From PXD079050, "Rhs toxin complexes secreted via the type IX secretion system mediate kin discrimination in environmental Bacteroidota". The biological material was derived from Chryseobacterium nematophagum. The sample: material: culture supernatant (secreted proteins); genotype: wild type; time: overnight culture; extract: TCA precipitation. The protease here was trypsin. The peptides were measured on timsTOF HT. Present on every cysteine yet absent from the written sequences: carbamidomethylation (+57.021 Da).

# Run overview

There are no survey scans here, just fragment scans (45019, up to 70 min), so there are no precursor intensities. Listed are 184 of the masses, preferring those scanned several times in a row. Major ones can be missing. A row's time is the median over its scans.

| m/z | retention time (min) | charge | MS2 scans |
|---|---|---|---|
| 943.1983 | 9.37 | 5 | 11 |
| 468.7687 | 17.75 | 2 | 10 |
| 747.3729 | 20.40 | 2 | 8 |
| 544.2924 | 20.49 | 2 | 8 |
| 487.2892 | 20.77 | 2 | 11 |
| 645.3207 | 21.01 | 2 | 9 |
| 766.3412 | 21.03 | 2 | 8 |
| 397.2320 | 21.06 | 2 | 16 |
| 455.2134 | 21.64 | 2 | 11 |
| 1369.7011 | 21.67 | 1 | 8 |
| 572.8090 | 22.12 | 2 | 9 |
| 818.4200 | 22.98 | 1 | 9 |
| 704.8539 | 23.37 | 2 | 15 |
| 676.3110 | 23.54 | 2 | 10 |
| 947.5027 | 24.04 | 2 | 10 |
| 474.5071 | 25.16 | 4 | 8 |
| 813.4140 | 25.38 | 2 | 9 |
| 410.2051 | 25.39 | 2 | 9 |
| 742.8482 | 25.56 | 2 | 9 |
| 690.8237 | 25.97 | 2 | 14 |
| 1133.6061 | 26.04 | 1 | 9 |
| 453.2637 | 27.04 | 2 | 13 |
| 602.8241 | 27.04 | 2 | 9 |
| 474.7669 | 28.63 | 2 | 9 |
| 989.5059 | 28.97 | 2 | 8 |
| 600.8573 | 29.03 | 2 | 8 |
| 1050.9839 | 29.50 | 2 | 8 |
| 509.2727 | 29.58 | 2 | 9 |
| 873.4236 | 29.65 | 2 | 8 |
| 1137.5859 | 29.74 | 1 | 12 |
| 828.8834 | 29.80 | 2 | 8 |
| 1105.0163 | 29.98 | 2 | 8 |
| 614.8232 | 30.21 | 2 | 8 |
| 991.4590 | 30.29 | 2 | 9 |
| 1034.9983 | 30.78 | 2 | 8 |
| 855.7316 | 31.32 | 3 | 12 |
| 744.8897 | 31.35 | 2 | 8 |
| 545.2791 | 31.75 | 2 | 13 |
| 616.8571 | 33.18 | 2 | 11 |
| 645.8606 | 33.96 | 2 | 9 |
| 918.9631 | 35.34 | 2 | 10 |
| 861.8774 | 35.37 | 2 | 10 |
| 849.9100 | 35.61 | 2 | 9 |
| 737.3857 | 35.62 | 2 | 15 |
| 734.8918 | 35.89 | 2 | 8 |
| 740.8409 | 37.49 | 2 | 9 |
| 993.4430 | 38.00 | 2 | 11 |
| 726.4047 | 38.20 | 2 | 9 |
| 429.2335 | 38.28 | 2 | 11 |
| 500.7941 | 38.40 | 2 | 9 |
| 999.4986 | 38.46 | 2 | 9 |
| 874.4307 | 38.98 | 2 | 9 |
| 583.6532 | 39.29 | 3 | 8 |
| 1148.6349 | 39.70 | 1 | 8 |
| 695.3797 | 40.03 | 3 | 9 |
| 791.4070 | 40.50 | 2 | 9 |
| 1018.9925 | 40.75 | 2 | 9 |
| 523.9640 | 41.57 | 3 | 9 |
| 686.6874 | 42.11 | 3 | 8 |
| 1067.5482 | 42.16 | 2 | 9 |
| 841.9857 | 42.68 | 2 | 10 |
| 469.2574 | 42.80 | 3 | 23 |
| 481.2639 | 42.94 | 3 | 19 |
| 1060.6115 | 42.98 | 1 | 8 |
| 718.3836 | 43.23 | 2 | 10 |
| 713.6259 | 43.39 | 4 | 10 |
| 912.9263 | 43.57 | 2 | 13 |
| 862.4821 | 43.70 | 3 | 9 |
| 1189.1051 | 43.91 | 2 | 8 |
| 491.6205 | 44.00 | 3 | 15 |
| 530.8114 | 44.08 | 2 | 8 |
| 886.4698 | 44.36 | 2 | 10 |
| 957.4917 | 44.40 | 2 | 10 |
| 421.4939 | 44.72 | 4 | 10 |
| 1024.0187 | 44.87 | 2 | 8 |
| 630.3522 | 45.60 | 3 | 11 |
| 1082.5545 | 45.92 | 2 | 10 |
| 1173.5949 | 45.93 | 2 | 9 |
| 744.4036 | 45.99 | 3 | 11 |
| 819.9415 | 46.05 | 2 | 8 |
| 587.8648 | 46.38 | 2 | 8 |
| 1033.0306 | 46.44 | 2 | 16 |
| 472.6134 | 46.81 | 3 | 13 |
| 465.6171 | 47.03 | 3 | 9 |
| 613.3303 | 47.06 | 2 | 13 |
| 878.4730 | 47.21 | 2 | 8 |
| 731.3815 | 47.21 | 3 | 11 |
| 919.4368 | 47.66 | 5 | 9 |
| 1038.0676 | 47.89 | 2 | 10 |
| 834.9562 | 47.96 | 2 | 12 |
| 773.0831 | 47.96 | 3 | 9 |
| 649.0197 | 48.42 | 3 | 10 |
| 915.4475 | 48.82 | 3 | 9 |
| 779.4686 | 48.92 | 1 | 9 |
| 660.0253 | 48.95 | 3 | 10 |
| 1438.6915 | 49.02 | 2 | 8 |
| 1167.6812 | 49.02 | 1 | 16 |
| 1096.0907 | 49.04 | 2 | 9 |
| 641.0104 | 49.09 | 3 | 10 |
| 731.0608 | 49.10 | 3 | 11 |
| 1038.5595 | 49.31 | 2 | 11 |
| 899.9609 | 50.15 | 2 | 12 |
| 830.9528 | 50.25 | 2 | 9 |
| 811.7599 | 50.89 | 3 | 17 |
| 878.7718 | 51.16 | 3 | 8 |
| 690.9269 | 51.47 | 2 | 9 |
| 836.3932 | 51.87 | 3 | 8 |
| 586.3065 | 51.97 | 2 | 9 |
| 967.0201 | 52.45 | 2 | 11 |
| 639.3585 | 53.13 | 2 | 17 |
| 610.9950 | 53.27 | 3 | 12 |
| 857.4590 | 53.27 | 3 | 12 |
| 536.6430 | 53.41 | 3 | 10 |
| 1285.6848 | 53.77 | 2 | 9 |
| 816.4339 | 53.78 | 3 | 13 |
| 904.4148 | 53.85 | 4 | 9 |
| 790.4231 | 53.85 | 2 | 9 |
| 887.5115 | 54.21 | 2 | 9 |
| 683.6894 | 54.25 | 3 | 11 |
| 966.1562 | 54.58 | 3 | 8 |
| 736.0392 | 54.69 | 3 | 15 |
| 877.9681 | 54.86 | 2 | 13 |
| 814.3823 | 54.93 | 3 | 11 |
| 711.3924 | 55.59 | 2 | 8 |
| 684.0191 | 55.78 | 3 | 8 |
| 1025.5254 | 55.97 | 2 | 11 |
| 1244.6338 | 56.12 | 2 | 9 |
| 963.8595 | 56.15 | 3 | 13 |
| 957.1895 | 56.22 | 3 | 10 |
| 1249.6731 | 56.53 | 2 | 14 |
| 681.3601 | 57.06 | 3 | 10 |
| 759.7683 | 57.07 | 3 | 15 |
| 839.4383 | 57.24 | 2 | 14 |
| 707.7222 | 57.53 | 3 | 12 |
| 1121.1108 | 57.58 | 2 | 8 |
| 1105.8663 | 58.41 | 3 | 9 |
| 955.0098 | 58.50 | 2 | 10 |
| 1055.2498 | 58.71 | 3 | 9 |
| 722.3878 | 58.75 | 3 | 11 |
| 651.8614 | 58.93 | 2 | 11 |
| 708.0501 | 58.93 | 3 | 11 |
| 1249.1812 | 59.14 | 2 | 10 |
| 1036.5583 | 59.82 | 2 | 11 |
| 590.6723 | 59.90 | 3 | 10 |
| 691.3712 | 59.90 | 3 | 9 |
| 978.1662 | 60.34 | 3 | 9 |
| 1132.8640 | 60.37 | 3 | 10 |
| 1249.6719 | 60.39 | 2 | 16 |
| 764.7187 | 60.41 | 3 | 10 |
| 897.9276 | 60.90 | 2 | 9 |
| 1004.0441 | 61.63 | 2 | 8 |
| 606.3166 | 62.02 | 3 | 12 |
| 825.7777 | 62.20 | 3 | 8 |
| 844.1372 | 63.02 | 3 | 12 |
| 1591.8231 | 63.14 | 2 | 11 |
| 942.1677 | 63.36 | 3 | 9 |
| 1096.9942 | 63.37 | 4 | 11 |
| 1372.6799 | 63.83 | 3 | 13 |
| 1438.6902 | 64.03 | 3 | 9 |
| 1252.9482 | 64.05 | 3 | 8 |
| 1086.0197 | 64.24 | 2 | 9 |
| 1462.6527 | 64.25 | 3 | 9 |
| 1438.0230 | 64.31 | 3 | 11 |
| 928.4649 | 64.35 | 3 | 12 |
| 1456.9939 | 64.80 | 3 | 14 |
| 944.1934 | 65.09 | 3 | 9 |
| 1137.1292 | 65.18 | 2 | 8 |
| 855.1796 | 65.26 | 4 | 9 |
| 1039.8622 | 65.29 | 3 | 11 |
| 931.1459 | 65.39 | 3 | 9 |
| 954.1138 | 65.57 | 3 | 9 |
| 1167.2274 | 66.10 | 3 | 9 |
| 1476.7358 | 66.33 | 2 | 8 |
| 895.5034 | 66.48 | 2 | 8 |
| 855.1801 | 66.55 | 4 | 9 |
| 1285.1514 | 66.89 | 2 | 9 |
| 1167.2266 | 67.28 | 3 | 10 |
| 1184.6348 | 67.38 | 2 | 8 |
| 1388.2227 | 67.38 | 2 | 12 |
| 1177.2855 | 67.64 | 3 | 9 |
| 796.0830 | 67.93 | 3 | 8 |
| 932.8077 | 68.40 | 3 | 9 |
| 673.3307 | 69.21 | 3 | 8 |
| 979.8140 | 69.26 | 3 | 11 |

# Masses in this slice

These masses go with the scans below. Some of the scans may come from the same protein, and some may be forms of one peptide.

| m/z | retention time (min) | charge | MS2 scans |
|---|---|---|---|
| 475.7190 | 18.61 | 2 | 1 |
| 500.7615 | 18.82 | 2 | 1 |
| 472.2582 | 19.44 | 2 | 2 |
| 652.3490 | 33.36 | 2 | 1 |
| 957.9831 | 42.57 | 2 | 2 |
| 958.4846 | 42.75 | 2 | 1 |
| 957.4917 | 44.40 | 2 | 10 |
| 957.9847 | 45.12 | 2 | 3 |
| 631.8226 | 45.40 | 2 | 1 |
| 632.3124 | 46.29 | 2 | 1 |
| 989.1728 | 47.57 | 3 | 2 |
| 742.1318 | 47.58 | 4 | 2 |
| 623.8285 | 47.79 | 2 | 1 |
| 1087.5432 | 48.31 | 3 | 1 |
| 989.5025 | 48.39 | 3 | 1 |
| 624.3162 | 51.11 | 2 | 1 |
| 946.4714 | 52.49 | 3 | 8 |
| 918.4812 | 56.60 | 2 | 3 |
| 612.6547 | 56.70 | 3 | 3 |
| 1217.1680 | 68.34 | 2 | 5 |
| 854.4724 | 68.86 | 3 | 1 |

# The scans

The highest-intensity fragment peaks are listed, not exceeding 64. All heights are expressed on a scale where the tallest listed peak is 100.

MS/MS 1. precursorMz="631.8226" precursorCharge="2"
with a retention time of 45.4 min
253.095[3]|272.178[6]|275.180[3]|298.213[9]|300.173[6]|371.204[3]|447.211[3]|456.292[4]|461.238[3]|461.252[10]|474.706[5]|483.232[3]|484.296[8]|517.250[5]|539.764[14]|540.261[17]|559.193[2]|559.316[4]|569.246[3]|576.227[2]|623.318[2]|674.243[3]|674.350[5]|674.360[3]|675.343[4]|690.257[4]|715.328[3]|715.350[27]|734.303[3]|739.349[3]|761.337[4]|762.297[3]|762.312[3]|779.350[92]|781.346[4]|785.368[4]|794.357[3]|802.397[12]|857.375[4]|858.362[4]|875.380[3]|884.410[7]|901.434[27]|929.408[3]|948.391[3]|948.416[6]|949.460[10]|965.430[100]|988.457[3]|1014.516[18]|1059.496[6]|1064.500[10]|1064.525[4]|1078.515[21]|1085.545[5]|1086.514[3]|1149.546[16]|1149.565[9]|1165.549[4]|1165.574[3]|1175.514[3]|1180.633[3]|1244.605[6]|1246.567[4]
Best hit: LALWM[+15.9949]GNWAGK
How sure: high, 99%
From: Uncharacterized protein (D1632_11755, A0A3M7L6F0)
Annotation:
272.178  internal LW-CO
298.213  b3
300.173  internal LW
461.252  y4
474.706  y8-NH3++
484.296  b4
539.764  y9++
540.261  y9++ M+1
623.318  precursor-NH3++
715.350  y7-CH4SO
762.312  y7-NH3
779.350  y7
785.368  b7-NH3
802.397  b7
901.434  y8-CH4SO
948.391  y8-NH3
965.430  y8
988.457  b8
1014.516  y9-CH4SO
1059.496  b9
1078.515  y9
1149.546  y10

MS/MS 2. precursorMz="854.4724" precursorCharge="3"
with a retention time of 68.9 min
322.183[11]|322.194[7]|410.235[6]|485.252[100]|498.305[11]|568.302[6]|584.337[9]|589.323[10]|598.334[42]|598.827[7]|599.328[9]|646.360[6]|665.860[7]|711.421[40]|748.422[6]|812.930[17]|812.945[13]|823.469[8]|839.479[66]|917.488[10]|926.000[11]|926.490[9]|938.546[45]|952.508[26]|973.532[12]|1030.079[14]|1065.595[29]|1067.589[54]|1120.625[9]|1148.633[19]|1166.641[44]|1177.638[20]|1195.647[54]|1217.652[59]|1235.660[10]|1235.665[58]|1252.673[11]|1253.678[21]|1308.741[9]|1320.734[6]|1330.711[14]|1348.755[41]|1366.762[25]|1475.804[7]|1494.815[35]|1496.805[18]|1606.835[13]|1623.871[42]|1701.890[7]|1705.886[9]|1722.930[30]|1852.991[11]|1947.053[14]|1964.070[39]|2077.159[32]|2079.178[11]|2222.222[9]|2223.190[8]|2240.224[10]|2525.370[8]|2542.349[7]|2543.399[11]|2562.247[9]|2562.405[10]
Best hit: KALNAPIDELTSLQEVQILYFR
How sure: high, 99%
From: Uncharacterized protein (D1632_11755, A0A3M7L6F0)
Annotation:
322.183  y2
410.235  b4-NH3
485.252  y3
498.305  b5
568.302  internal PIDEL
589.323  y9-H2O++
598.334  y4
646.360  y10-NH3++
711.421  y5
823.469  b8
839.479  y6
917.488  b17-NH3++
926.000  b17++
938.546  y7
952.508  b9
973.532  b18-H2O++
1030.079  b19-H2O++
1065.595  b10
1067.589  y8
1120.625  b20++
1148.633  b11-H2O
1166.641  b11
1177.638  y9-H2O
1195.647  y9
1235.665  b12-H2O
1253.678  b12
1308.741  y10
1348.755  b13-H2O
1366.762  b13
1494.815  b14
1496.805  y12
1606.835  b15-NH3
1623.871  b15
1705.886  b16-NH3
1722.930  b16
1947.053  b18-NH3
1964.070  b18
2077.159  b19
2222.222  b20-H2O
2223.190  b20-NH3
2240.224  b20

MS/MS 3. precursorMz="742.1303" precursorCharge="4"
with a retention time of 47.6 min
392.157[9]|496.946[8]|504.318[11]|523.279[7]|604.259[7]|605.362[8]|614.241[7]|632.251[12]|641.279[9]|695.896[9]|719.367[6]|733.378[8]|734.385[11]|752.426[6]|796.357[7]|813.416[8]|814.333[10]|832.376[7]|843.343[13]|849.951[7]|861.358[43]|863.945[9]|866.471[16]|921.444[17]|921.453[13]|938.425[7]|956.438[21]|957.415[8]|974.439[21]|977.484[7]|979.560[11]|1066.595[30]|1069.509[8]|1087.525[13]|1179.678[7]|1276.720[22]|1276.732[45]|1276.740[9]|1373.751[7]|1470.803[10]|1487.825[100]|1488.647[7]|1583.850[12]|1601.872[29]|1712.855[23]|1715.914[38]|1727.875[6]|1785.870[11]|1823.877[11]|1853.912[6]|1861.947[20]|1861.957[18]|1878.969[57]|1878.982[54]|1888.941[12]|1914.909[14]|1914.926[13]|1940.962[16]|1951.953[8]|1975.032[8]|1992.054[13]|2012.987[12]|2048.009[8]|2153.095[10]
Best hit: AASIDNSSDLIYNNPNPISLNFTAASKK
How sure: high, 99%
From: Uncharacterized protein (D1632_11755, A0A3M7L6F0)
Annotation:
392.157  internal YNN
504.318  y5
605.362  y6
641.279  b7-H2O
695.896  y13++
752.426  y7
843.343  b9-H2O
849.951  y16-NH3++
861.358  b9
866.471  y8
956.438  b10-H2O
957.415  b10-NH3
974.439  b10
979.560  y9
1066.595  y10
1069.509  b11-H2O
1087.525  b11
1179.678  y11
1276.720  y12
1373.751  y13-NH3
1470.803  y14-NH3
1487.825  y14
1583.850  y15-H2O
1601.872  y15
1715.914  y16
1861.947  y17-NH3
1878.969  y17
1975.032  y18-NH3
1992.054  y18

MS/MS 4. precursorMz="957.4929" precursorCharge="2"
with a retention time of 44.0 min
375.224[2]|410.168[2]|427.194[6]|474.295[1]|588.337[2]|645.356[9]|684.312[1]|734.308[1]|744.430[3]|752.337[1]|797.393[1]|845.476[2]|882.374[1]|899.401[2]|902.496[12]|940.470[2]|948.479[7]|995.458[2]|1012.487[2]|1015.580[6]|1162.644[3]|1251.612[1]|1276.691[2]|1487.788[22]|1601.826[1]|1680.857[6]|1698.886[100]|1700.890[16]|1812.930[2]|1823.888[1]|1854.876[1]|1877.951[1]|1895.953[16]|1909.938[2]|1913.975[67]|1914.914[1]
Best hit: TNPNPNNFLGTVGNVEVK
How sure: high, 99%
From: Uncharacterized protein (D1632_11755, A0A3M7L6F0)
Annotation:
375.224  y3
410.168  b4-NH3
427.194  b4
474.295  y4
588.337  y5
645.356  y6
684.312  internal PNPNNF
744.430  y7
752.337  b7
845.476  y8
882.374  b8-NH3
899.401  b8
902.496  y9
948.479  precursor-H2O++
995.458  b9-NH3
1012.487  b9
1015.580  y10
1162.644  y11
1251.612  b12-H2O
1276.691  y12
1487.788  y14
1601.826  y15
1698.886  y16
1812.930  y17
1913.975  precursor

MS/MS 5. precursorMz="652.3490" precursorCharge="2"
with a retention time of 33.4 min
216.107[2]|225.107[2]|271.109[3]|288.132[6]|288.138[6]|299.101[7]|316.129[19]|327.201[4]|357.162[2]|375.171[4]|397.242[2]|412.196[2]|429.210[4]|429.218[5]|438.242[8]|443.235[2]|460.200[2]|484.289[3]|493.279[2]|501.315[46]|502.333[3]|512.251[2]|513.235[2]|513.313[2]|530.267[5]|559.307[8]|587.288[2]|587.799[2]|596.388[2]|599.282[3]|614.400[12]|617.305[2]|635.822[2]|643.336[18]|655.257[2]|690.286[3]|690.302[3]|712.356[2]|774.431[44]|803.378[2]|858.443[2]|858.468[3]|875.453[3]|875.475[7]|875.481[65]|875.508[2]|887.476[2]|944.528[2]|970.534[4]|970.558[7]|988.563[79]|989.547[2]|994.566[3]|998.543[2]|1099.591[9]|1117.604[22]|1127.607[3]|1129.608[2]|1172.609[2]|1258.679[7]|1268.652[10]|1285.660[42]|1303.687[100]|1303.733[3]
Best hit: WELTCIPTKR
How sure: high, 99%
From: Uncharacterized protein (D1632_11755, A0A3M7L6F0)
Annotation:
288.132  a2
316.129  b2
327.201  internal PTK
357.162  internal LTC-H2O
375.171  internal LTC
429.210  b3
438.242  y7++
484.289  y4-NH3
501.315  y4
512.251  b4-H2O
530.267  b4
559.307  y9++
596.388  y5-H2O
614.400  y5
643.336  precursor-H2O++
690.286  b5
774.431  y6
803.378  b6
858.443  y7-NH3
875.475  y7
970.558  y8-H2O
988.563  y8
1099.591  y9-H2O
1117.604  y9
1303.687  precursor

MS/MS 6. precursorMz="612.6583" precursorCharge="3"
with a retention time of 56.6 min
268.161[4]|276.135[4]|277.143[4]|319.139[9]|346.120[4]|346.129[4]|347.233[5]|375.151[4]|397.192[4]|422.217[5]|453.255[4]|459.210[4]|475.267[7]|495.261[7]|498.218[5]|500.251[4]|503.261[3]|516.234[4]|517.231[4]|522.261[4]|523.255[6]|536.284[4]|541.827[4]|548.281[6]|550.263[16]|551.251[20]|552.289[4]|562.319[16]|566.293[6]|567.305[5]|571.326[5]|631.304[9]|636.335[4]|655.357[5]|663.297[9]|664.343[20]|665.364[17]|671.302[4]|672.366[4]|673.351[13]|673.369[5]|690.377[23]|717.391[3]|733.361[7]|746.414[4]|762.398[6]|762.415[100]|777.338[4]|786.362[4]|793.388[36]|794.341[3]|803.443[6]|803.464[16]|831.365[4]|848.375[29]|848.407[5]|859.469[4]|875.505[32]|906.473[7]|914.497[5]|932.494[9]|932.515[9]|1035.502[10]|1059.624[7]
Best hit: DTEIGFNAILPVAANYK
How sure: high, 99%
From: Uncharacterized protein (D1632_11755, A0A3M7L6F0)
Annotation:
319.139  internal GFN
346.120  b3
459.210  b4
495.261  y4
498.218  b5-H2O
516.234  b5
566.293  y5
663.297  b6
665.364  y6
762.415  y7
777.338  b7
831.365  b8-NH3
848.375  b8
875.505  y8
1059.624  y10

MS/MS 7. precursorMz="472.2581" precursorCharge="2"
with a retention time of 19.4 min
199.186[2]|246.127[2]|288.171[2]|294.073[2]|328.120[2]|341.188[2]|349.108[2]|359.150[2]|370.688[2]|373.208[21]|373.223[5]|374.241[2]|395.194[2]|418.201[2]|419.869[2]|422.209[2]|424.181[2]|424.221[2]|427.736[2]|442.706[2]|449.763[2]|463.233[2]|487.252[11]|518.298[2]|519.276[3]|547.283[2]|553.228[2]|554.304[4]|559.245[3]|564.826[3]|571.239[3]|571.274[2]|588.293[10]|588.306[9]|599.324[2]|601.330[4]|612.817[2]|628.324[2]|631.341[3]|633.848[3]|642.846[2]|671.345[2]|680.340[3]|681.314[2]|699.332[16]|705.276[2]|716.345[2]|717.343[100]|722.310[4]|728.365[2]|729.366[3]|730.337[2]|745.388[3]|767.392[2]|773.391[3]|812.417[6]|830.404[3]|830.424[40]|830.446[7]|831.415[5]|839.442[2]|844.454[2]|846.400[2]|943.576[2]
Best hit: IIETNPQ[+0.9840]K
How sure: fairly high, 95%
From: Uncharacterized protein (D1632_11755, A0A3M7L6F0)
Annotation:
373.208  y3
487.252  y4
571.274  y5-NH3
588.293  y5
699.332  y6-H2O
717.343  y6
812.417  y7-H2O
830.424  y7

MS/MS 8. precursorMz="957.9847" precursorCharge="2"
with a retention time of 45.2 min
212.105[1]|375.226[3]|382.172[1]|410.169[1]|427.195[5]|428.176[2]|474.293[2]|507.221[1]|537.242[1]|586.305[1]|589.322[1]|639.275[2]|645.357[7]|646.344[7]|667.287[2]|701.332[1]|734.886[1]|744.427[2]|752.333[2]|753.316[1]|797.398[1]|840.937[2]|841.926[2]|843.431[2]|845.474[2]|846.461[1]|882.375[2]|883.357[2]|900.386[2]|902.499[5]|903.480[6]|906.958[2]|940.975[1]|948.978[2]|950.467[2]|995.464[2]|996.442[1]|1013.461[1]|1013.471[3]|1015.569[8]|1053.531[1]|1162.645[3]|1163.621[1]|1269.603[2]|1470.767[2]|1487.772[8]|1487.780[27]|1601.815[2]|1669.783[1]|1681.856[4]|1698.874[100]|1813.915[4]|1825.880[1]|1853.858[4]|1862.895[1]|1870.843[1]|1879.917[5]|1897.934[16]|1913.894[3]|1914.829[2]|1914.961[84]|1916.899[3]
Against scan 4, this peptide measures about 0.98 Da heavier. Shared peaks include scan 4's y7, y8, y9, y10, y11, y14, y15 and y16. Shifted by that mass: scan 4's b4 to 428.176, b7 to 753.316, b8 to 900.386, b9 to 1013.471, y17 to 1813.915.
Best hit: TN[+0.9840]PNPNNFLGTVGNVEVK
How sure: fairly high, 90%
Lower-ranked matches: TNPN[+0.9840]PNNFLGTVGNVEVK - very low, 5%
Localization is not certain.
From: Uncharacterized protein (D1632_11755, A0A3M7L6F0)
Annotation (best match):
212.105  internal PN
375.226  y3
410.169  b4-H2O
428.176  b4
474.293  y4
507.221  b5-H2O
537.242  internal PNPNN
639.275  b6
645.357  y6
744.427  y7
753.316  b7
840.937  y16-H2O++
845.474  y8
882.375  b8-H2O
883.357  b8-NH3
900.386  b8
902.499  y9
948.978  precursor-H2O++
995.464  b9-H2O
996.442  b9-NH3
1013.471  b9
1015.569  y10
1162.645  y11
1470.767  y14-NH3
1487.780  y14
1601.815  y15
1669.783  b16
1681.856  y16-NH3
1698.874  y16
1813.915  y17
1914.961  precursor

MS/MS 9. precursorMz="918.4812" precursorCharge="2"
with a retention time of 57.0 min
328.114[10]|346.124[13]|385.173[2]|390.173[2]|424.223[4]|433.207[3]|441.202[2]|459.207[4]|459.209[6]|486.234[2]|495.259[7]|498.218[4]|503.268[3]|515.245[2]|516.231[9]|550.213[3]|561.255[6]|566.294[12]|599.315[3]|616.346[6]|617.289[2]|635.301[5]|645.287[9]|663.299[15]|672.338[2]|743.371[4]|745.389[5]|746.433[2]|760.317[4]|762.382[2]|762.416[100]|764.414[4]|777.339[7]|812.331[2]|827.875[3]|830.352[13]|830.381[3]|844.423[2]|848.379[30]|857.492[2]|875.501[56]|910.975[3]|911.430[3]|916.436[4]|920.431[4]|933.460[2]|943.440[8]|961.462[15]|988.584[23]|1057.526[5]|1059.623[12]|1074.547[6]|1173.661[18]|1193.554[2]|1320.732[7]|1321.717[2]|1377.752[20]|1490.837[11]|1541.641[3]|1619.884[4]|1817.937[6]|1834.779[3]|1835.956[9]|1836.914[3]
Same neutral mass as scan 6, at another charge and at about the same time. Shared peaks include scan 6's b6, b7, b8, y4, y5, y7, y8 and y10.
Best hit: DTEIGFNAILPVAANYK
How sure: high, 99%
From: Uncharacterized protein (D1632_11755, A0A3M7L6F0)
Annotation:
328.114  b3-H2O
346.124  b3
424.223  y3
441.202  b4-H2O
459.209  b4
495.259  y4
498.218  b5-H2O
516.231  b5
566.294  y5
635.301  a6
645.287  b6-H2O
663.299  b6
745.389  y7-NH3
760.317  b7-NH3
762.416  y7
777.339  b7
848.379  b8
875.501  y8
961.462  b9
988.584  y9
1057.526  b10-NH3
1059.623  y10
1074.547  b10
1173.661  y11
1320.732  y12
1377.752  y13
1490.837  y14
1619.884  y15
1835.956  precursor

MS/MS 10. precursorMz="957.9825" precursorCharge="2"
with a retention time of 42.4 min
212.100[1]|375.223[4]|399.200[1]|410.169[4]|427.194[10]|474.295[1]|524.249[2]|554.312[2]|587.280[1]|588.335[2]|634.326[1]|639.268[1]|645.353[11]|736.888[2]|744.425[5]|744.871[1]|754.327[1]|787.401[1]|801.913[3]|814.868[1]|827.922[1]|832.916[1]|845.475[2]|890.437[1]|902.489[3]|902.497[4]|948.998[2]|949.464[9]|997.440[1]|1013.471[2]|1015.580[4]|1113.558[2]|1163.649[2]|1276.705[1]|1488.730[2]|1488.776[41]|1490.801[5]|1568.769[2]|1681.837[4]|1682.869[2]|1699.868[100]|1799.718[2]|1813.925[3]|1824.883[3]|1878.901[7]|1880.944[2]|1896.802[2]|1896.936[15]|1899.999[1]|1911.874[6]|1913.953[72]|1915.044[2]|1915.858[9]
The same precursor as scan 8, but 3 min earlier. A modification may sit on another residue here, which would move the fragments between the two sites. Shared peaks include that scan's y3, y4, y6, y7, y8, y9, y10 and y17.
Best hit: TNPNPN[+0.9840]NFLGTVGNVEVK
How sure: fairly high, 95%
From: Uncharacterized protein (D1632_11755, A0A3M7L6F0)
Annotation:
375.223  y3
399.200  a4
410.169  b4-NH3
427.194  b4
474.295  y4
524.249  b5
587.280  internal PN[+0.9840]NFL
588.335  y5
639.268  b6
645.353  y6
744.425  y7
801.913  y15++
845.475  y8
902.497  y9
949.464  precursor-NH3++
1013.471  b9
1015.580  y10
1276.705  y12
1488.776  y14
1681.837  y16-H2O
1699.868  y16
1813.925  y17

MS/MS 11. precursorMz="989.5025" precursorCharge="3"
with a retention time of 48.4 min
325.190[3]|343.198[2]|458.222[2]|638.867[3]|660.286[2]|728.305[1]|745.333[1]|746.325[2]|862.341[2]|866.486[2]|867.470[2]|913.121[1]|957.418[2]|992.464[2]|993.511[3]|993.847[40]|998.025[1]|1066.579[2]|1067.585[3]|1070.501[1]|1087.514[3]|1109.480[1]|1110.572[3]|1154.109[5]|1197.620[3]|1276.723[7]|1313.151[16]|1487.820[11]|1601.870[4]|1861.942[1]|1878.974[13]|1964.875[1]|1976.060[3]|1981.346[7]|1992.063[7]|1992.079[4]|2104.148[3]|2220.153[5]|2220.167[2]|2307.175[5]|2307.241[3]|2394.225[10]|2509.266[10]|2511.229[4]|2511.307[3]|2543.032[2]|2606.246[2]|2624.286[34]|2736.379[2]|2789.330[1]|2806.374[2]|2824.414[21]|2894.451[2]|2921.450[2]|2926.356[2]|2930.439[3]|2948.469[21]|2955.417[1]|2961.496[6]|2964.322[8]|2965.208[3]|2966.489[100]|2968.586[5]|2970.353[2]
Relative to scan 3, the neutral mass is about 0.99 Da heavier. Shared peaks include that scan's y8, y10, y12, y14, y15, y17 and y18. Shifted by that mass: that scan's b9 to 862.341.
Best hit: AASIDN[+0.9840]SSDLIYNNPNPISLNFTAASKK
How sure: fairly high, 95%
From: Uncharacterized protein (D1632_11755, A0A3M7L6F0)
Annotation:
325.190  b4-H2O
343.198  b4
458.222  b5
638.867  y12++
660.286  b7
862.341  b9
866.486  y8
957.418  b10-H2O
1066.579  y10
1070.501  b11-H2O
1110.572  y20++
1154.109  y21++
1197.620  y22++
1276.723  y12
1487.820  y14
1601.870  y15
1861.942  y17-NH3
1878.974  y17
1992.063  y18
2220.167  y20
2307.175  y21
2394.225  y22
2509.266  y23
2606.246  y24-H2O
2624.286  y24
2806.374  y26-H2O
2824.414  y26
2966.489  precursor

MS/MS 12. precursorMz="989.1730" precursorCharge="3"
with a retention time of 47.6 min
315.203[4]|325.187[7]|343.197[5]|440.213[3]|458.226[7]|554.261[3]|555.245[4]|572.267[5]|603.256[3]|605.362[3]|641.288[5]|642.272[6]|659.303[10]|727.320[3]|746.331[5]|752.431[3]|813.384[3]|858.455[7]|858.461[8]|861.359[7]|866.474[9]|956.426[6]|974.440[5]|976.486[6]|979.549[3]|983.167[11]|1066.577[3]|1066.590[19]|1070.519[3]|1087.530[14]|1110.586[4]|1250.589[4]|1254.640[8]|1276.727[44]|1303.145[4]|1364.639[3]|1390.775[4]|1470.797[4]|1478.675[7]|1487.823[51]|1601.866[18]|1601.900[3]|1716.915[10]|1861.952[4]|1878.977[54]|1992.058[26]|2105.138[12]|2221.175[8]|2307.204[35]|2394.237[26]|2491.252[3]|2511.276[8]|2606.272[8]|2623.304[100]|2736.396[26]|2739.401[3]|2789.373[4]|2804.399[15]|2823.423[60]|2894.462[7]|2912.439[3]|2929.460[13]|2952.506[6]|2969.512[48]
Same neutral mass as scan 3, at another charge and at about the same time. The peaks in common include scan 3's y8, y9, y10, y12, y14, y15, y17 and y18.
Best hit: AASIDNSSDLIYNNPNPISLNFTAASKK
How sure: high, 99%
From: Uncharacterized protein (D1632_11755, A0A3M7L6F0)
Annotation:
315.203  a4
325.187  b4-H2O
343.197  b4
440.213  b5-H2O
458.226  b5
554.261  b6-H2O
555.245  b6-NH3
572.267  b6
605.362  y6
641.288  b7-H2O
642.272  b7-NH3
659.303  b7
746.331  b8
752.431  y7
858.455  y16++
861.359  b9
866.474  y8
956.426  b10-H2O
974.440  b10
979.549  y9
983.167  precursor-H2O+++
1066.590  y10
1087.530  b11
1110.586  y20++
1250.589  b12
1254.640  y23++
1276.727  y12
1303.145  y24-H2O++
1364.639  b13
1390.775  y13
1470.797  y14-NH3
1478.675  b14
1487.823  y14
1601.866  y15
1861.952  y17-NH3
1878.977  y17
1992.058  y18
2105.138  y19
2307.204  y21
2394.237  y22
2491.252  y23-NH3
2606.272  y24-NH3
2623.304  y24
2736.396  y25
2823.423  y26
2894.462  y27

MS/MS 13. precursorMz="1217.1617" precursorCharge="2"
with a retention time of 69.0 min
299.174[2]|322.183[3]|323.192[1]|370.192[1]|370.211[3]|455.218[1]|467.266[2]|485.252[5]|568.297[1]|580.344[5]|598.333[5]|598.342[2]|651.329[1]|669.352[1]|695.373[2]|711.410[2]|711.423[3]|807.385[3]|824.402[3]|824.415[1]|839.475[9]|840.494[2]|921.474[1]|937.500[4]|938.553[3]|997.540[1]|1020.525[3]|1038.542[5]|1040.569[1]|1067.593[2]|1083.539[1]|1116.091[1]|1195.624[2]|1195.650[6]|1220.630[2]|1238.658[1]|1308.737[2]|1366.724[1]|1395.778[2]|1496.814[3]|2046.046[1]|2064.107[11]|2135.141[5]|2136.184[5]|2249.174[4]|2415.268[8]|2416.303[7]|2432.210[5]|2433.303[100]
Compared with scan 2, this peptide measures about 128.09 Da lighter. Shared peaks include that scan's y4, y5, y6, y7, y8, y9, y10 and y12. Moved by the same mass: that scan's b5 to 370.211 (b4 here), b8 to 695.373 (b7 here), b9 to 824.415 (b8 here), b10 to 937.500 (b9 here), b11 to 1038.542 (b10 here).
Best hit: ALNAPIDELTSLQEVQILYFR
How sure: high, 99%
From: Uncharacterized protein (D1632_11755, A0A3M7L6F0)
Annotation:
299.174  b3
322.183  y2
370.211  b4
467.266  b5
485.252  y3
568.297  internal PIDEL
580.344  b6
598.333  y4
695.373  b7
711.423  y5
807.385  b8-NH3
824.415  b8
839.475  y6
937.500  b9
938.553  y7
1020.525  b10-H2O
1038.542  b10
1067.593  y8
1116.091  y19-H2O++
1195.650  y9
1220.630  b12-H2O
1238.658  b12
1308.737  y10
1366.724  b13
1395.778  y11
1496.814  y12
2064.107  y17
2135.141  y18
2249.174  y19
2433.303  precursor

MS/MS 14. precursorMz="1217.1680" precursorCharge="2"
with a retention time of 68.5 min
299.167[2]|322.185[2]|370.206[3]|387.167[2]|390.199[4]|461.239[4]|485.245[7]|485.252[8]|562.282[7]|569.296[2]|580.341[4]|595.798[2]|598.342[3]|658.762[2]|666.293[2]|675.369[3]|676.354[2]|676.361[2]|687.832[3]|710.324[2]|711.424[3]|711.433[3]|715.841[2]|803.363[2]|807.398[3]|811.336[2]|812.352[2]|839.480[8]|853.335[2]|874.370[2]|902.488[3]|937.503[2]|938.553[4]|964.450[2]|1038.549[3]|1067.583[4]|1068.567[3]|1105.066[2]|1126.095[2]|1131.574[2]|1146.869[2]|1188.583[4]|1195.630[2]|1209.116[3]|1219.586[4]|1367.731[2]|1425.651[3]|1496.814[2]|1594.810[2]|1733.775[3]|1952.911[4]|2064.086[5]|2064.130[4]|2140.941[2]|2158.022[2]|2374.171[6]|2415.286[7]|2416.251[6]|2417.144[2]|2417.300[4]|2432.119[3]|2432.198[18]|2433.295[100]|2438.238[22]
Same precursor as scan 13. Shared peaks include scan 13's y4, y5, y6, y7, y8, y9, y12 and y17.
Best hit: ALNAPIDELTSLQEVQILYFR
How sure: high, 99%
From: Uncharacterized protein (D1632_11755, A0A3M7L6F0)
Annotation:
299.167  b3
322.185  y2
370.206  b4
485.252  y3
580.341  b6
598.342  y4
711.424  y5
807.398  b8-NH3
839.480  y6
937.503  b9
938.553  y7
1038.549  b10
1067.583  y8
1195.630  y9
1496.814  y12
1594.810  b15
2064.086  y17
2433.295  precursor

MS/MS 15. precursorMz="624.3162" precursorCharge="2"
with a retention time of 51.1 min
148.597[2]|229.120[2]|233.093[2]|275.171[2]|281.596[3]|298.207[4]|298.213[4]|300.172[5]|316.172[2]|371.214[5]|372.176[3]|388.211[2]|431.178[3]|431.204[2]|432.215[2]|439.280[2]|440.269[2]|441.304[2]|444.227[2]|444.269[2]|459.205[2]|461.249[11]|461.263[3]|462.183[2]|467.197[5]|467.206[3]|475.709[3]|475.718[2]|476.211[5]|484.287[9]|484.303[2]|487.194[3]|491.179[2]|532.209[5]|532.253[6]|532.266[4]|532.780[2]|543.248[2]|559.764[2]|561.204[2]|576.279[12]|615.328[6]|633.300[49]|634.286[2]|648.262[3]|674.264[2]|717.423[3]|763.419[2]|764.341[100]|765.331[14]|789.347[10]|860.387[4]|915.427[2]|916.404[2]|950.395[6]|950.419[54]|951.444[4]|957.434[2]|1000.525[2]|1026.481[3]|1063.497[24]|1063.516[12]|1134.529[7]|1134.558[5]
Relative to scan 1, the neutral mass is about 15.01 Da lighter. Recurring here: scan 1's b3, b4 and y4. Shifted by that mass, divided by the ion's charge: that scan's y7 to 764.341, y8 to 950.419, y9 to 1063.497, y9++ to 532.253, y10 to 1134.529.
Best hit: LALWMGN[+0.9840]WAGK
How sure: high, 99%
From: Uncharacterized protein (D1632_11755, A0A3M7L6F0)
Annotation:
275.171  y3
298.213  b3
300.172  internal LW
444.227  y4-NH3
461.249  y4
467.197  y8-NH3++
475.709  y8++
484.287  b4
532.253  y9++
576.279  y5
615.328  b5
633.300  y6
764.341  y7
950.419  y8
1026.481  b9-H2O
1063.497  y9
1134.529  y10

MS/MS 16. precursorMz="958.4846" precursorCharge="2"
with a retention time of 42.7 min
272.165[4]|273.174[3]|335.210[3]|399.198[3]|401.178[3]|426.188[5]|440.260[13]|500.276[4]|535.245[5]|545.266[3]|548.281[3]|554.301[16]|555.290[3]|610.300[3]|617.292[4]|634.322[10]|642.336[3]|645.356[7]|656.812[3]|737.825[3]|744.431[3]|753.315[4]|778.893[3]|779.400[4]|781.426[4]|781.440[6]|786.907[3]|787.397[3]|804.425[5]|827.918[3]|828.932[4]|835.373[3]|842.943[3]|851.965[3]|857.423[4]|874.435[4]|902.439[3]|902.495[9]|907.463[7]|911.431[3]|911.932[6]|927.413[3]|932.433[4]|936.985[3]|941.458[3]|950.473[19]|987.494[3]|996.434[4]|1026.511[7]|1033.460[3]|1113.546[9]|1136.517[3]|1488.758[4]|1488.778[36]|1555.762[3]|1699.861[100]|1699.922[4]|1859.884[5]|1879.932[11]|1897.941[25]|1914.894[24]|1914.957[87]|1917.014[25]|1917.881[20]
Best hit: TNPNPN[+0.9840]NFLGTVGNVEVK at M+1
How sure: very low, 30%
From: Uncharacterized protein (D1632_11755, A0A3M7L6F0), if the peptide is right
Annotation:
645.356  y6
744.431  y7
753.315  b7
902.495  y9
907.463  y17++
996.434  b9-NH3
1488.778  y14
1699.861  y16
1914.957  precursor

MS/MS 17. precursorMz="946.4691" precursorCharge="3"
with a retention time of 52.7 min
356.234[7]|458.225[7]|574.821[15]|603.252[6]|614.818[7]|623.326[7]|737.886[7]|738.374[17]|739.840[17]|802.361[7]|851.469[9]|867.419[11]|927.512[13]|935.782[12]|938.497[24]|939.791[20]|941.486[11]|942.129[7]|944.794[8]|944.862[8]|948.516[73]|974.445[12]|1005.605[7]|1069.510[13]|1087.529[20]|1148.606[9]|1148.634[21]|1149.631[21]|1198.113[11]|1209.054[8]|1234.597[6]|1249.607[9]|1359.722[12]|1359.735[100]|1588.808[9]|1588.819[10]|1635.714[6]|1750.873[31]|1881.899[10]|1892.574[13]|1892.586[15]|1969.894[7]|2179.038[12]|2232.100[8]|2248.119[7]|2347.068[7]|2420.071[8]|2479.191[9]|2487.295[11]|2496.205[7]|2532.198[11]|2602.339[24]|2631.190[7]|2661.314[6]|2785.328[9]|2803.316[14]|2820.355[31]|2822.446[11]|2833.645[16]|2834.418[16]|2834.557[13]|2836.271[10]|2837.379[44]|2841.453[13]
Relative to scan 3, the neutral mass is about 128.11 Da lighter. Recurring here: scan 3's b10 and b11. Shifted by that mass: scan 3's y8 to 738.374 (y7 here), y9 to 851.469 (y8 here), y10 to 938.497 (y9 here), y12 to 1148.634 (y11 here), y14 to 1359.722 (y13 here).
Best hit: AASIDNSSDLIYNNPNPISLNFTAASK
How sure: fairly high, 90%
From: Uncharacterized protein (D1632_11755, A0A3M7L6F0)
Annotation:
458.225  b5
574.821  y11++
623.326  y12-NH3++
738.374  y7
851.469  y8
938.497  y9
974.445  b10
1069.510  b11-H2O
1087.529  b11
1148.634  y11
1149.631  y11 M+1
1359.722  y13
1750.873  y16
1881.899  b18-H2O
2248.119  y21-H2O

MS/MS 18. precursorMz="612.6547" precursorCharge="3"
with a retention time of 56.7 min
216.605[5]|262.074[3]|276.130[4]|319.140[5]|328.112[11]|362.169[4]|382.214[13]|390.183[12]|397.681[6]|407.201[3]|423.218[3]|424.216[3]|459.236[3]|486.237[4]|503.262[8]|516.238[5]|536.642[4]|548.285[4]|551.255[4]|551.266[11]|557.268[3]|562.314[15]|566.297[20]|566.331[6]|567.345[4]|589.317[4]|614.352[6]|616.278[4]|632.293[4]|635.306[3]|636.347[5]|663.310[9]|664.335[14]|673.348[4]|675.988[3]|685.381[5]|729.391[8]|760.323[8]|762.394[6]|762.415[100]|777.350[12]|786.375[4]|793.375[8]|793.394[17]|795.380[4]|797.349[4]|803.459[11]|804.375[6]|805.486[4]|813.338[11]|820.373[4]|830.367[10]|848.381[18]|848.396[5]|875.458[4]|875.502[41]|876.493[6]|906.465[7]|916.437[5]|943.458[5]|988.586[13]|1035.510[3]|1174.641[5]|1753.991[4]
Same neutral mass as scan 9, at another charge and at about the same time. The peaks in common include that scan's b6, b7, b8, y3, y5, y7, y8 and y9.
Best hit: DTEIGFNAILPVAANYK
How sure: high, 99%
From: Uncharacterized protein (D1632_11755, A0A3M7L6F0)
Annotation:
319.140  internal GFN
328.112  b3-H2O
424.216  y3
516.238  b5
566.297  y5
635.306  a6
663.310  b6
760.323  b7-NH3
762.415  y7
777.350  b7
830.367  b8-H2O
848.381  b8
875.502  y8
943.458  b9-H2O
988.586  y9

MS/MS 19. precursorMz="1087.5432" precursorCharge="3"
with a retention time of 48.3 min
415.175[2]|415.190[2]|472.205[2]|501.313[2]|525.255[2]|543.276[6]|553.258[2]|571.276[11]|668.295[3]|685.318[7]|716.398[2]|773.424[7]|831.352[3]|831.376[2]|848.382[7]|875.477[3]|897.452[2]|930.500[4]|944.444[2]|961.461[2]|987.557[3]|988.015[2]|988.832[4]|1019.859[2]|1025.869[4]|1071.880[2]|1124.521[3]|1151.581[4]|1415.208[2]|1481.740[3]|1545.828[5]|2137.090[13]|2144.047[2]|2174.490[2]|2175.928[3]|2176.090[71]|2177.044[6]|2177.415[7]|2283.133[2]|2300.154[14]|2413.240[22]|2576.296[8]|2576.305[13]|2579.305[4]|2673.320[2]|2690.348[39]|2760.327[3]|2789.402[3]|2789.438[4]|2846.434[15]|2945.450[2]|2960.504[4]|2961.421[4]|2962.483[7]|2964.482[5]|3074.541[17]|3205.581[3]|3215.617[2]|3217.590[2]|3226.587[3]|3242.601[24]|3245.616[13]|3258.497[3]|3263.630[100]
Compared with scan 5, this peptide measures about 1956.92 Da heavier. Shared peaks include that scan's y4 and y7. Moved by the same mass: scan 5's b6 to 2760.327 (b23 here), y9 to 3074.541 (y25 here).
Best hit: GEIDGVNYLYYNNSINKWELTCIPTKR
How sure: high, 99%
From: Uncharacterized protein (D1632_11755, A0A3M7L6F0)
Annotation:
415.175  b4
472.205  b5
501.313  y4
543.276  a6
553.258  b6-H2O
571.276  b6
668.295  b7-NH3
685.318  b7
716.398  y11++
773.424  y12++
831.352  b8-NH3
848.382  b8
875.477  y7
930.500  y15++
944.444  b9-NH3
961.461  b9
1124.521  b10
1415.208  y23-NH3++
1545.828  y12
2137.090  y17
2144.047  b18
2283.133  y18-NH3
2300.154  y18
2413.240  y19
2576.296  y20
2673.320  y21-NH3
2690.348  y21
2760.327  b23
2789.402  y22
2846.434  y23
2961.421  y24
3074.541  y25

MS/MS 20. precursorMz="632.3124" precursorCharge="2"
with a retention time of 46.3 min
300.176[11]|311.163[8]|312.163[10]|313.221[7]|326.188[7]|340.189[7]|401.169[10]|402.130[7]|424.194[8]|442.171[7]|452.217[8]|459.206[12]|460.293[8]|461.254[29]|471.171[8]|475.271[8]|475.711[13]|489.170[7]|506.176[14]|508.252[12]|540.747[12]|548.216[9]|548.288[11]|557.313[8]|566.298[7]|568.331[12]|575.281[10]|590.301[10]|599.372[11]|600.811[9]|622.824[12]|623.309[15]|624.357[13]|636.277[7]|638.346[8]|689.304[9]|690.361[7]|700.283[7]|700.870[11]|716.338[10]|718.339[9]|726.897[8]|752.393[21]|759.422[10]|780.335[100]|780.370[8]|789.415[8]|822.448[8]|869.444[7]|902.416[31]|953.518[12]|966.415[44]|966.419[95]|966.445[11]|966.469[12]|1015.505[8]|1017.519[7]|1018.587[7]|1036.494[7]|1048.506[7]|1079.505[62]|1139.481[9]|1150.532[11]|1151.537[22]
Relative to scan 1, this peptide measures about 0.98 Da heavier. Recurring here: scan 1's y4. Moved by the same mass: that scan's y7 to 780.335, y8 to 966.415, y9 to 1079.505, y10 to 1150.532.
Best hit: LALWM[+15.9949]GN[+0.9840]WAGK
How sure: high, 98%
From: Uncharacterized protein (D1632_11755, A0A3M7L6F0)
Annotation:
461.254  y4
623.309  precursor-H2O++
716.338  y7-CH4SO
780.335  y7
902.416  y8-CH4SO
966.415  y8
1015.505  y9-CH4SO
1079.505  y9
1150.532  y10

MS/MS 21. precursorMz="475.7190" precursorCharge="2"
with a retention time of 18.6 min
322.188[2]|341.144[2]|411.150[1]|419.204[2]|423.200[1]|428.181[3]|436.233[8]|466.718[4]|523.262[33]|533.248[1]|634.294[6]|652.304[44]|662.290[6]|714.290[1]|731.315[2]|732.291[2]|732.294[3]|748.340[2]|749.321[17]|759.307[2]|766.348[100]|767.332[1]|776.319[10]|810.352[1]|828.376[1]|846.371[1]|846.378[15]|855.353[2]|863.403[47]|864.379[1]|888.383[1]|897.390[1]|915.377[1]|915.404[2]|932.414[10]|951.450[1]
Best hit: SPNESNFR
How sure: high, 99%
From: Uncharacterized protein (D1632_11755, A0A3M7L6F0)
Annotation:
322.188  y2
341.144  internal PNE
411.150  b4-NH3
419.204  y3-NH3
423.200  y7-H2O++
428.181  b4
436.233  y3
466.718  precursor-H2O++
523.262  y4
634.294  y5-H2O
652.304  y5
748.340  y6-H2O
749.321  y6-NH3
766.348  y6
776.319  b7
846.371  y7-NH3
863.403  y7

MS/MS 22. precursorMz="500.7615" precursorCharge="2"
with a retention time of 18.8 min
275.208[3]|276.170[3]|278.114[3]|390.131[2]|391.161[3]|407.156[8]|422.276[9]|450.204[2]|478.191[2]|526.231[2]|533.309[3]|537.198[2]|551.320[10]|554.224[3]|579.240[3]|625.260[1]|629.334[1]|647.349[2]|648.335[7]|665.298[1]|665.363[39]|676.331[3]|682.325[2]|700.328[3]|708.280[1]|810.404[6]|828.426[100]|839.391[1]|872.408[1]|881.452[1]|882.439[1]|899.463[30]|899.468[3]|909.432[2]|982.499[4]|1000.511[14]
Best hit: TAYNEFKK
How sure: high, 99%
From: Uncharacterized protein (D1632_11755, A0A3M7L6F0)
Annotation:
275.208  y2
276.170  internal FK
278.114  internal YN
391.161  internal NEF
407.156  internal YNE
422.276  y3
450.204  b4
478.191  internal AYNE
533.309  y4-H2O
551.320  y4
554.224  internal YNEF
579.240  b5
647.349  y5-H2O
648.335  y5-NH3
665.363  y5
828.426  y6
881.452  y7-H2O
882.439  y7-NH3
899.463  y7
1000.511  precursor

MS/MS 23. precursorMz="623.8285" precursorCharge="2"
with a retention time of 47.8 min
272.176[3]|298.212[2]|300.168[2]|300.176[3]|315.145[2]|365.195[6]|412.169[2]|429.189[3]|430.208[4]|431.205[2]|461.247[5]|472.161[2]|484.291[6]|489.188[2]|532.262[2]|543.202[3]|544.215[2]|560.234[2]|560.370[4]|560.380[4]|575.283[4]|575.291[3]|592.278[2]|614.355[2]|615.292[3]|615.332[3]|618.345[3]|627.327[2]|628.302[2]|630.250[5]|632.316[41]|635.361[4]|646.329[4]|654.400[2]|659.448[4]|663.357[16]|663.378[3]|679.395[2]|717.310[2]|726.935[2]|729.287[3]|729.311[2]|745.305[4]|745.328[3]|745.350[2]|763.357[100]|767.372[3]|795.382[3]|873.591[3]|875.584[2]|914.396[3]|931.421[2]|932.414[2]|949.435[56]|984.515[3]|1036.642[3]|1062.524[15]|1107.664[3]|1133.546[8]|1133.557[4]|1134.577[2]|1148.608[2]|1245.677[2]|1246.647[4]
Relative to scan 15, this peptide measures about 0.98 Da lighter. The peaks in common include scan 15's b3, b4, b5 and y4. Shifted by that mass: that scan's y5 to 575.291, y6 to 632.316, y7 to 763.357, y8 to 949.435, y9 to 1062.524.
Best hit: LALWMGNWAGK
How sure: high, 99%
From: Uncharacterized protein (D1632_11755, A0A3M7L6F0)
Annotation:
272.176  internal LW-CO
298.212  b3
300.168  internal LW
315.145  internal WAG
429.189  internal GNWA
461.247  y4
484.291  b4
489.188  internal WMGN
575.291  y5
615.292  y6-NH3
615.332  b5
632.316  y6
763.357  y7
932.414  y8-NH3
949.435  y8
1062.524  y9
1133.557  y10
1246.647  precursor
Probably mixed in: VQHIANPPADGSSIAYTLVKVVSK (4+, m/z 624.35): b3 365.195, y5 560.380, y6 659.448, b6 663.357, y9 1036.642

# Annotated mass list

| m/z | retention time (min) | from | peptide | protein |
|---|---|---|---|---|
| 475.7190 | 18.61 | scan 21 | SPNESNFR | Uncharacterized protein (A0A3M7L6F0) |
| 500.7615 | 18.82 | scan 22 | TAYNEFKK | Uncharacterized protein (A0A3M7L6F0) |
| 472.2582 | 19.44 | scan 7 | IIETNPQ[+0.9840]K | Uncharacterized protein (A0A3M7L6F0) |
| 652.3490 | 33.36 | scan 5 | WELTCIPTKR | Uncharacterized protein (A0A3M7L6F0) |
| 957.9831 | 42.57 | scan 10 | TNPNPN[+0.9840]NFLGTVGNVEVK | Uncharacterized protein (A0A3M7L6F0) |
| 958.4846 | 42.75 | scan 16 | TNPNPN[+0.9840]NFLGTVGNVEVK at M+1 (only a guess) | Uncharacterized protein (A0A3M7L6F0), if the peptide is right |
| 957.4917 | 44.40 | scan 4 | TNPNPNNFLGTVGNVEVK | Uncharacterized protein (A0A3M7L6F0) |
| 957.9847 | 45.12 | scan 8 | TN[+0.9840]PNPNNFLGTVGNVEVK (site uncertain) | Uncharacterized protein (A0A3M7L6F0) |
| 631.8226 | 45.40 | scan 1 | LALWM[+15.9949]GNWAGK | Uncharacterized protein (A0A3M7L6F0) |
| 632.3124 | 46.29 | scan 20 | LALWM[+15.9949]GN[+0.9840]WAGK | Uncharacterized protein (A0A3M7L6F0) |
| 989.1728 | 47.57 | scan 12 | AASIDNSSDLIYNNPNPISLNFTAASKK | Uncharacterized protein (A0A3M7L6F0) |
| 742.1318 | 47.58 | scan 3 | AASIDNSSDLIYNNPNPISLNFTAASKK | Uncharacterized protein (A0A3M7L6F0) |
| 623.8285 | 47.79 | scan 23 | LALWMGNWAGK | Uncharacterized protein (A0A3M7L6F0) |
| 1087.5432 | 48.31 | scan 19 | GEIDGVNYLYYNNSINKWELTCIPTKR | Uncharacterized protein (A0A3M7L6F0) |
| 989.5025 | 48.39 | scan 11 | AASIDN[+0.9840]SSDLIYNNPNPISLNFTAASKK | Uncharacterized protein (A0A3M7L6F0) |
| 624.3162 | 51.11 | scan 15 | LALWMGN[+0.9840]WAGK | Uncharacterized protein (A0A3M7L6F0) |
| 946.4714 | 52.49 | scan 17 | AASIDNSSDLIYNNPNPISLNFTAASK | Uncharacterized protein (A0A3M7L6F0) |
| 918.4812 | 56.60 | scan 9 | DTEIGFNAILPVAANYK | Uncharacterized protein (A0A3M7L6F0) |
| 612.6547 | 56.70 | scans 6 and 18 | DTEIGFNAILPVAANYK | Uncharacterized protein (A0A3M7L6F0) |
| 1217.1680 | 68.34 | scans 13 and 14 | ALNAPIDELTSLQEVQILYFR | Uncharacterized protein (A0A3M7L6F0) |
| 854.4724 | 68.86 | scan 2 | KALNAPIDELTSLQEVQILYFR | Uncharacterized protein (A0A3M7L6F0) |

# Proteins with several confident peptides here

- Scans 1, 2, 3, 4, 5, 6, 7, 8, 9, 10, 11, 12, 13, 14, 15, 17, 18, 19, 20, 21, 22 and 23: 12 peptides of Uncharacterized protein (D1632_11755, A0A3M7L6F0). These scans cover residues 39-104, 125-142, 168-175, 187-194 and 216-261 of its 278 residues. Scan 16 may belong here too.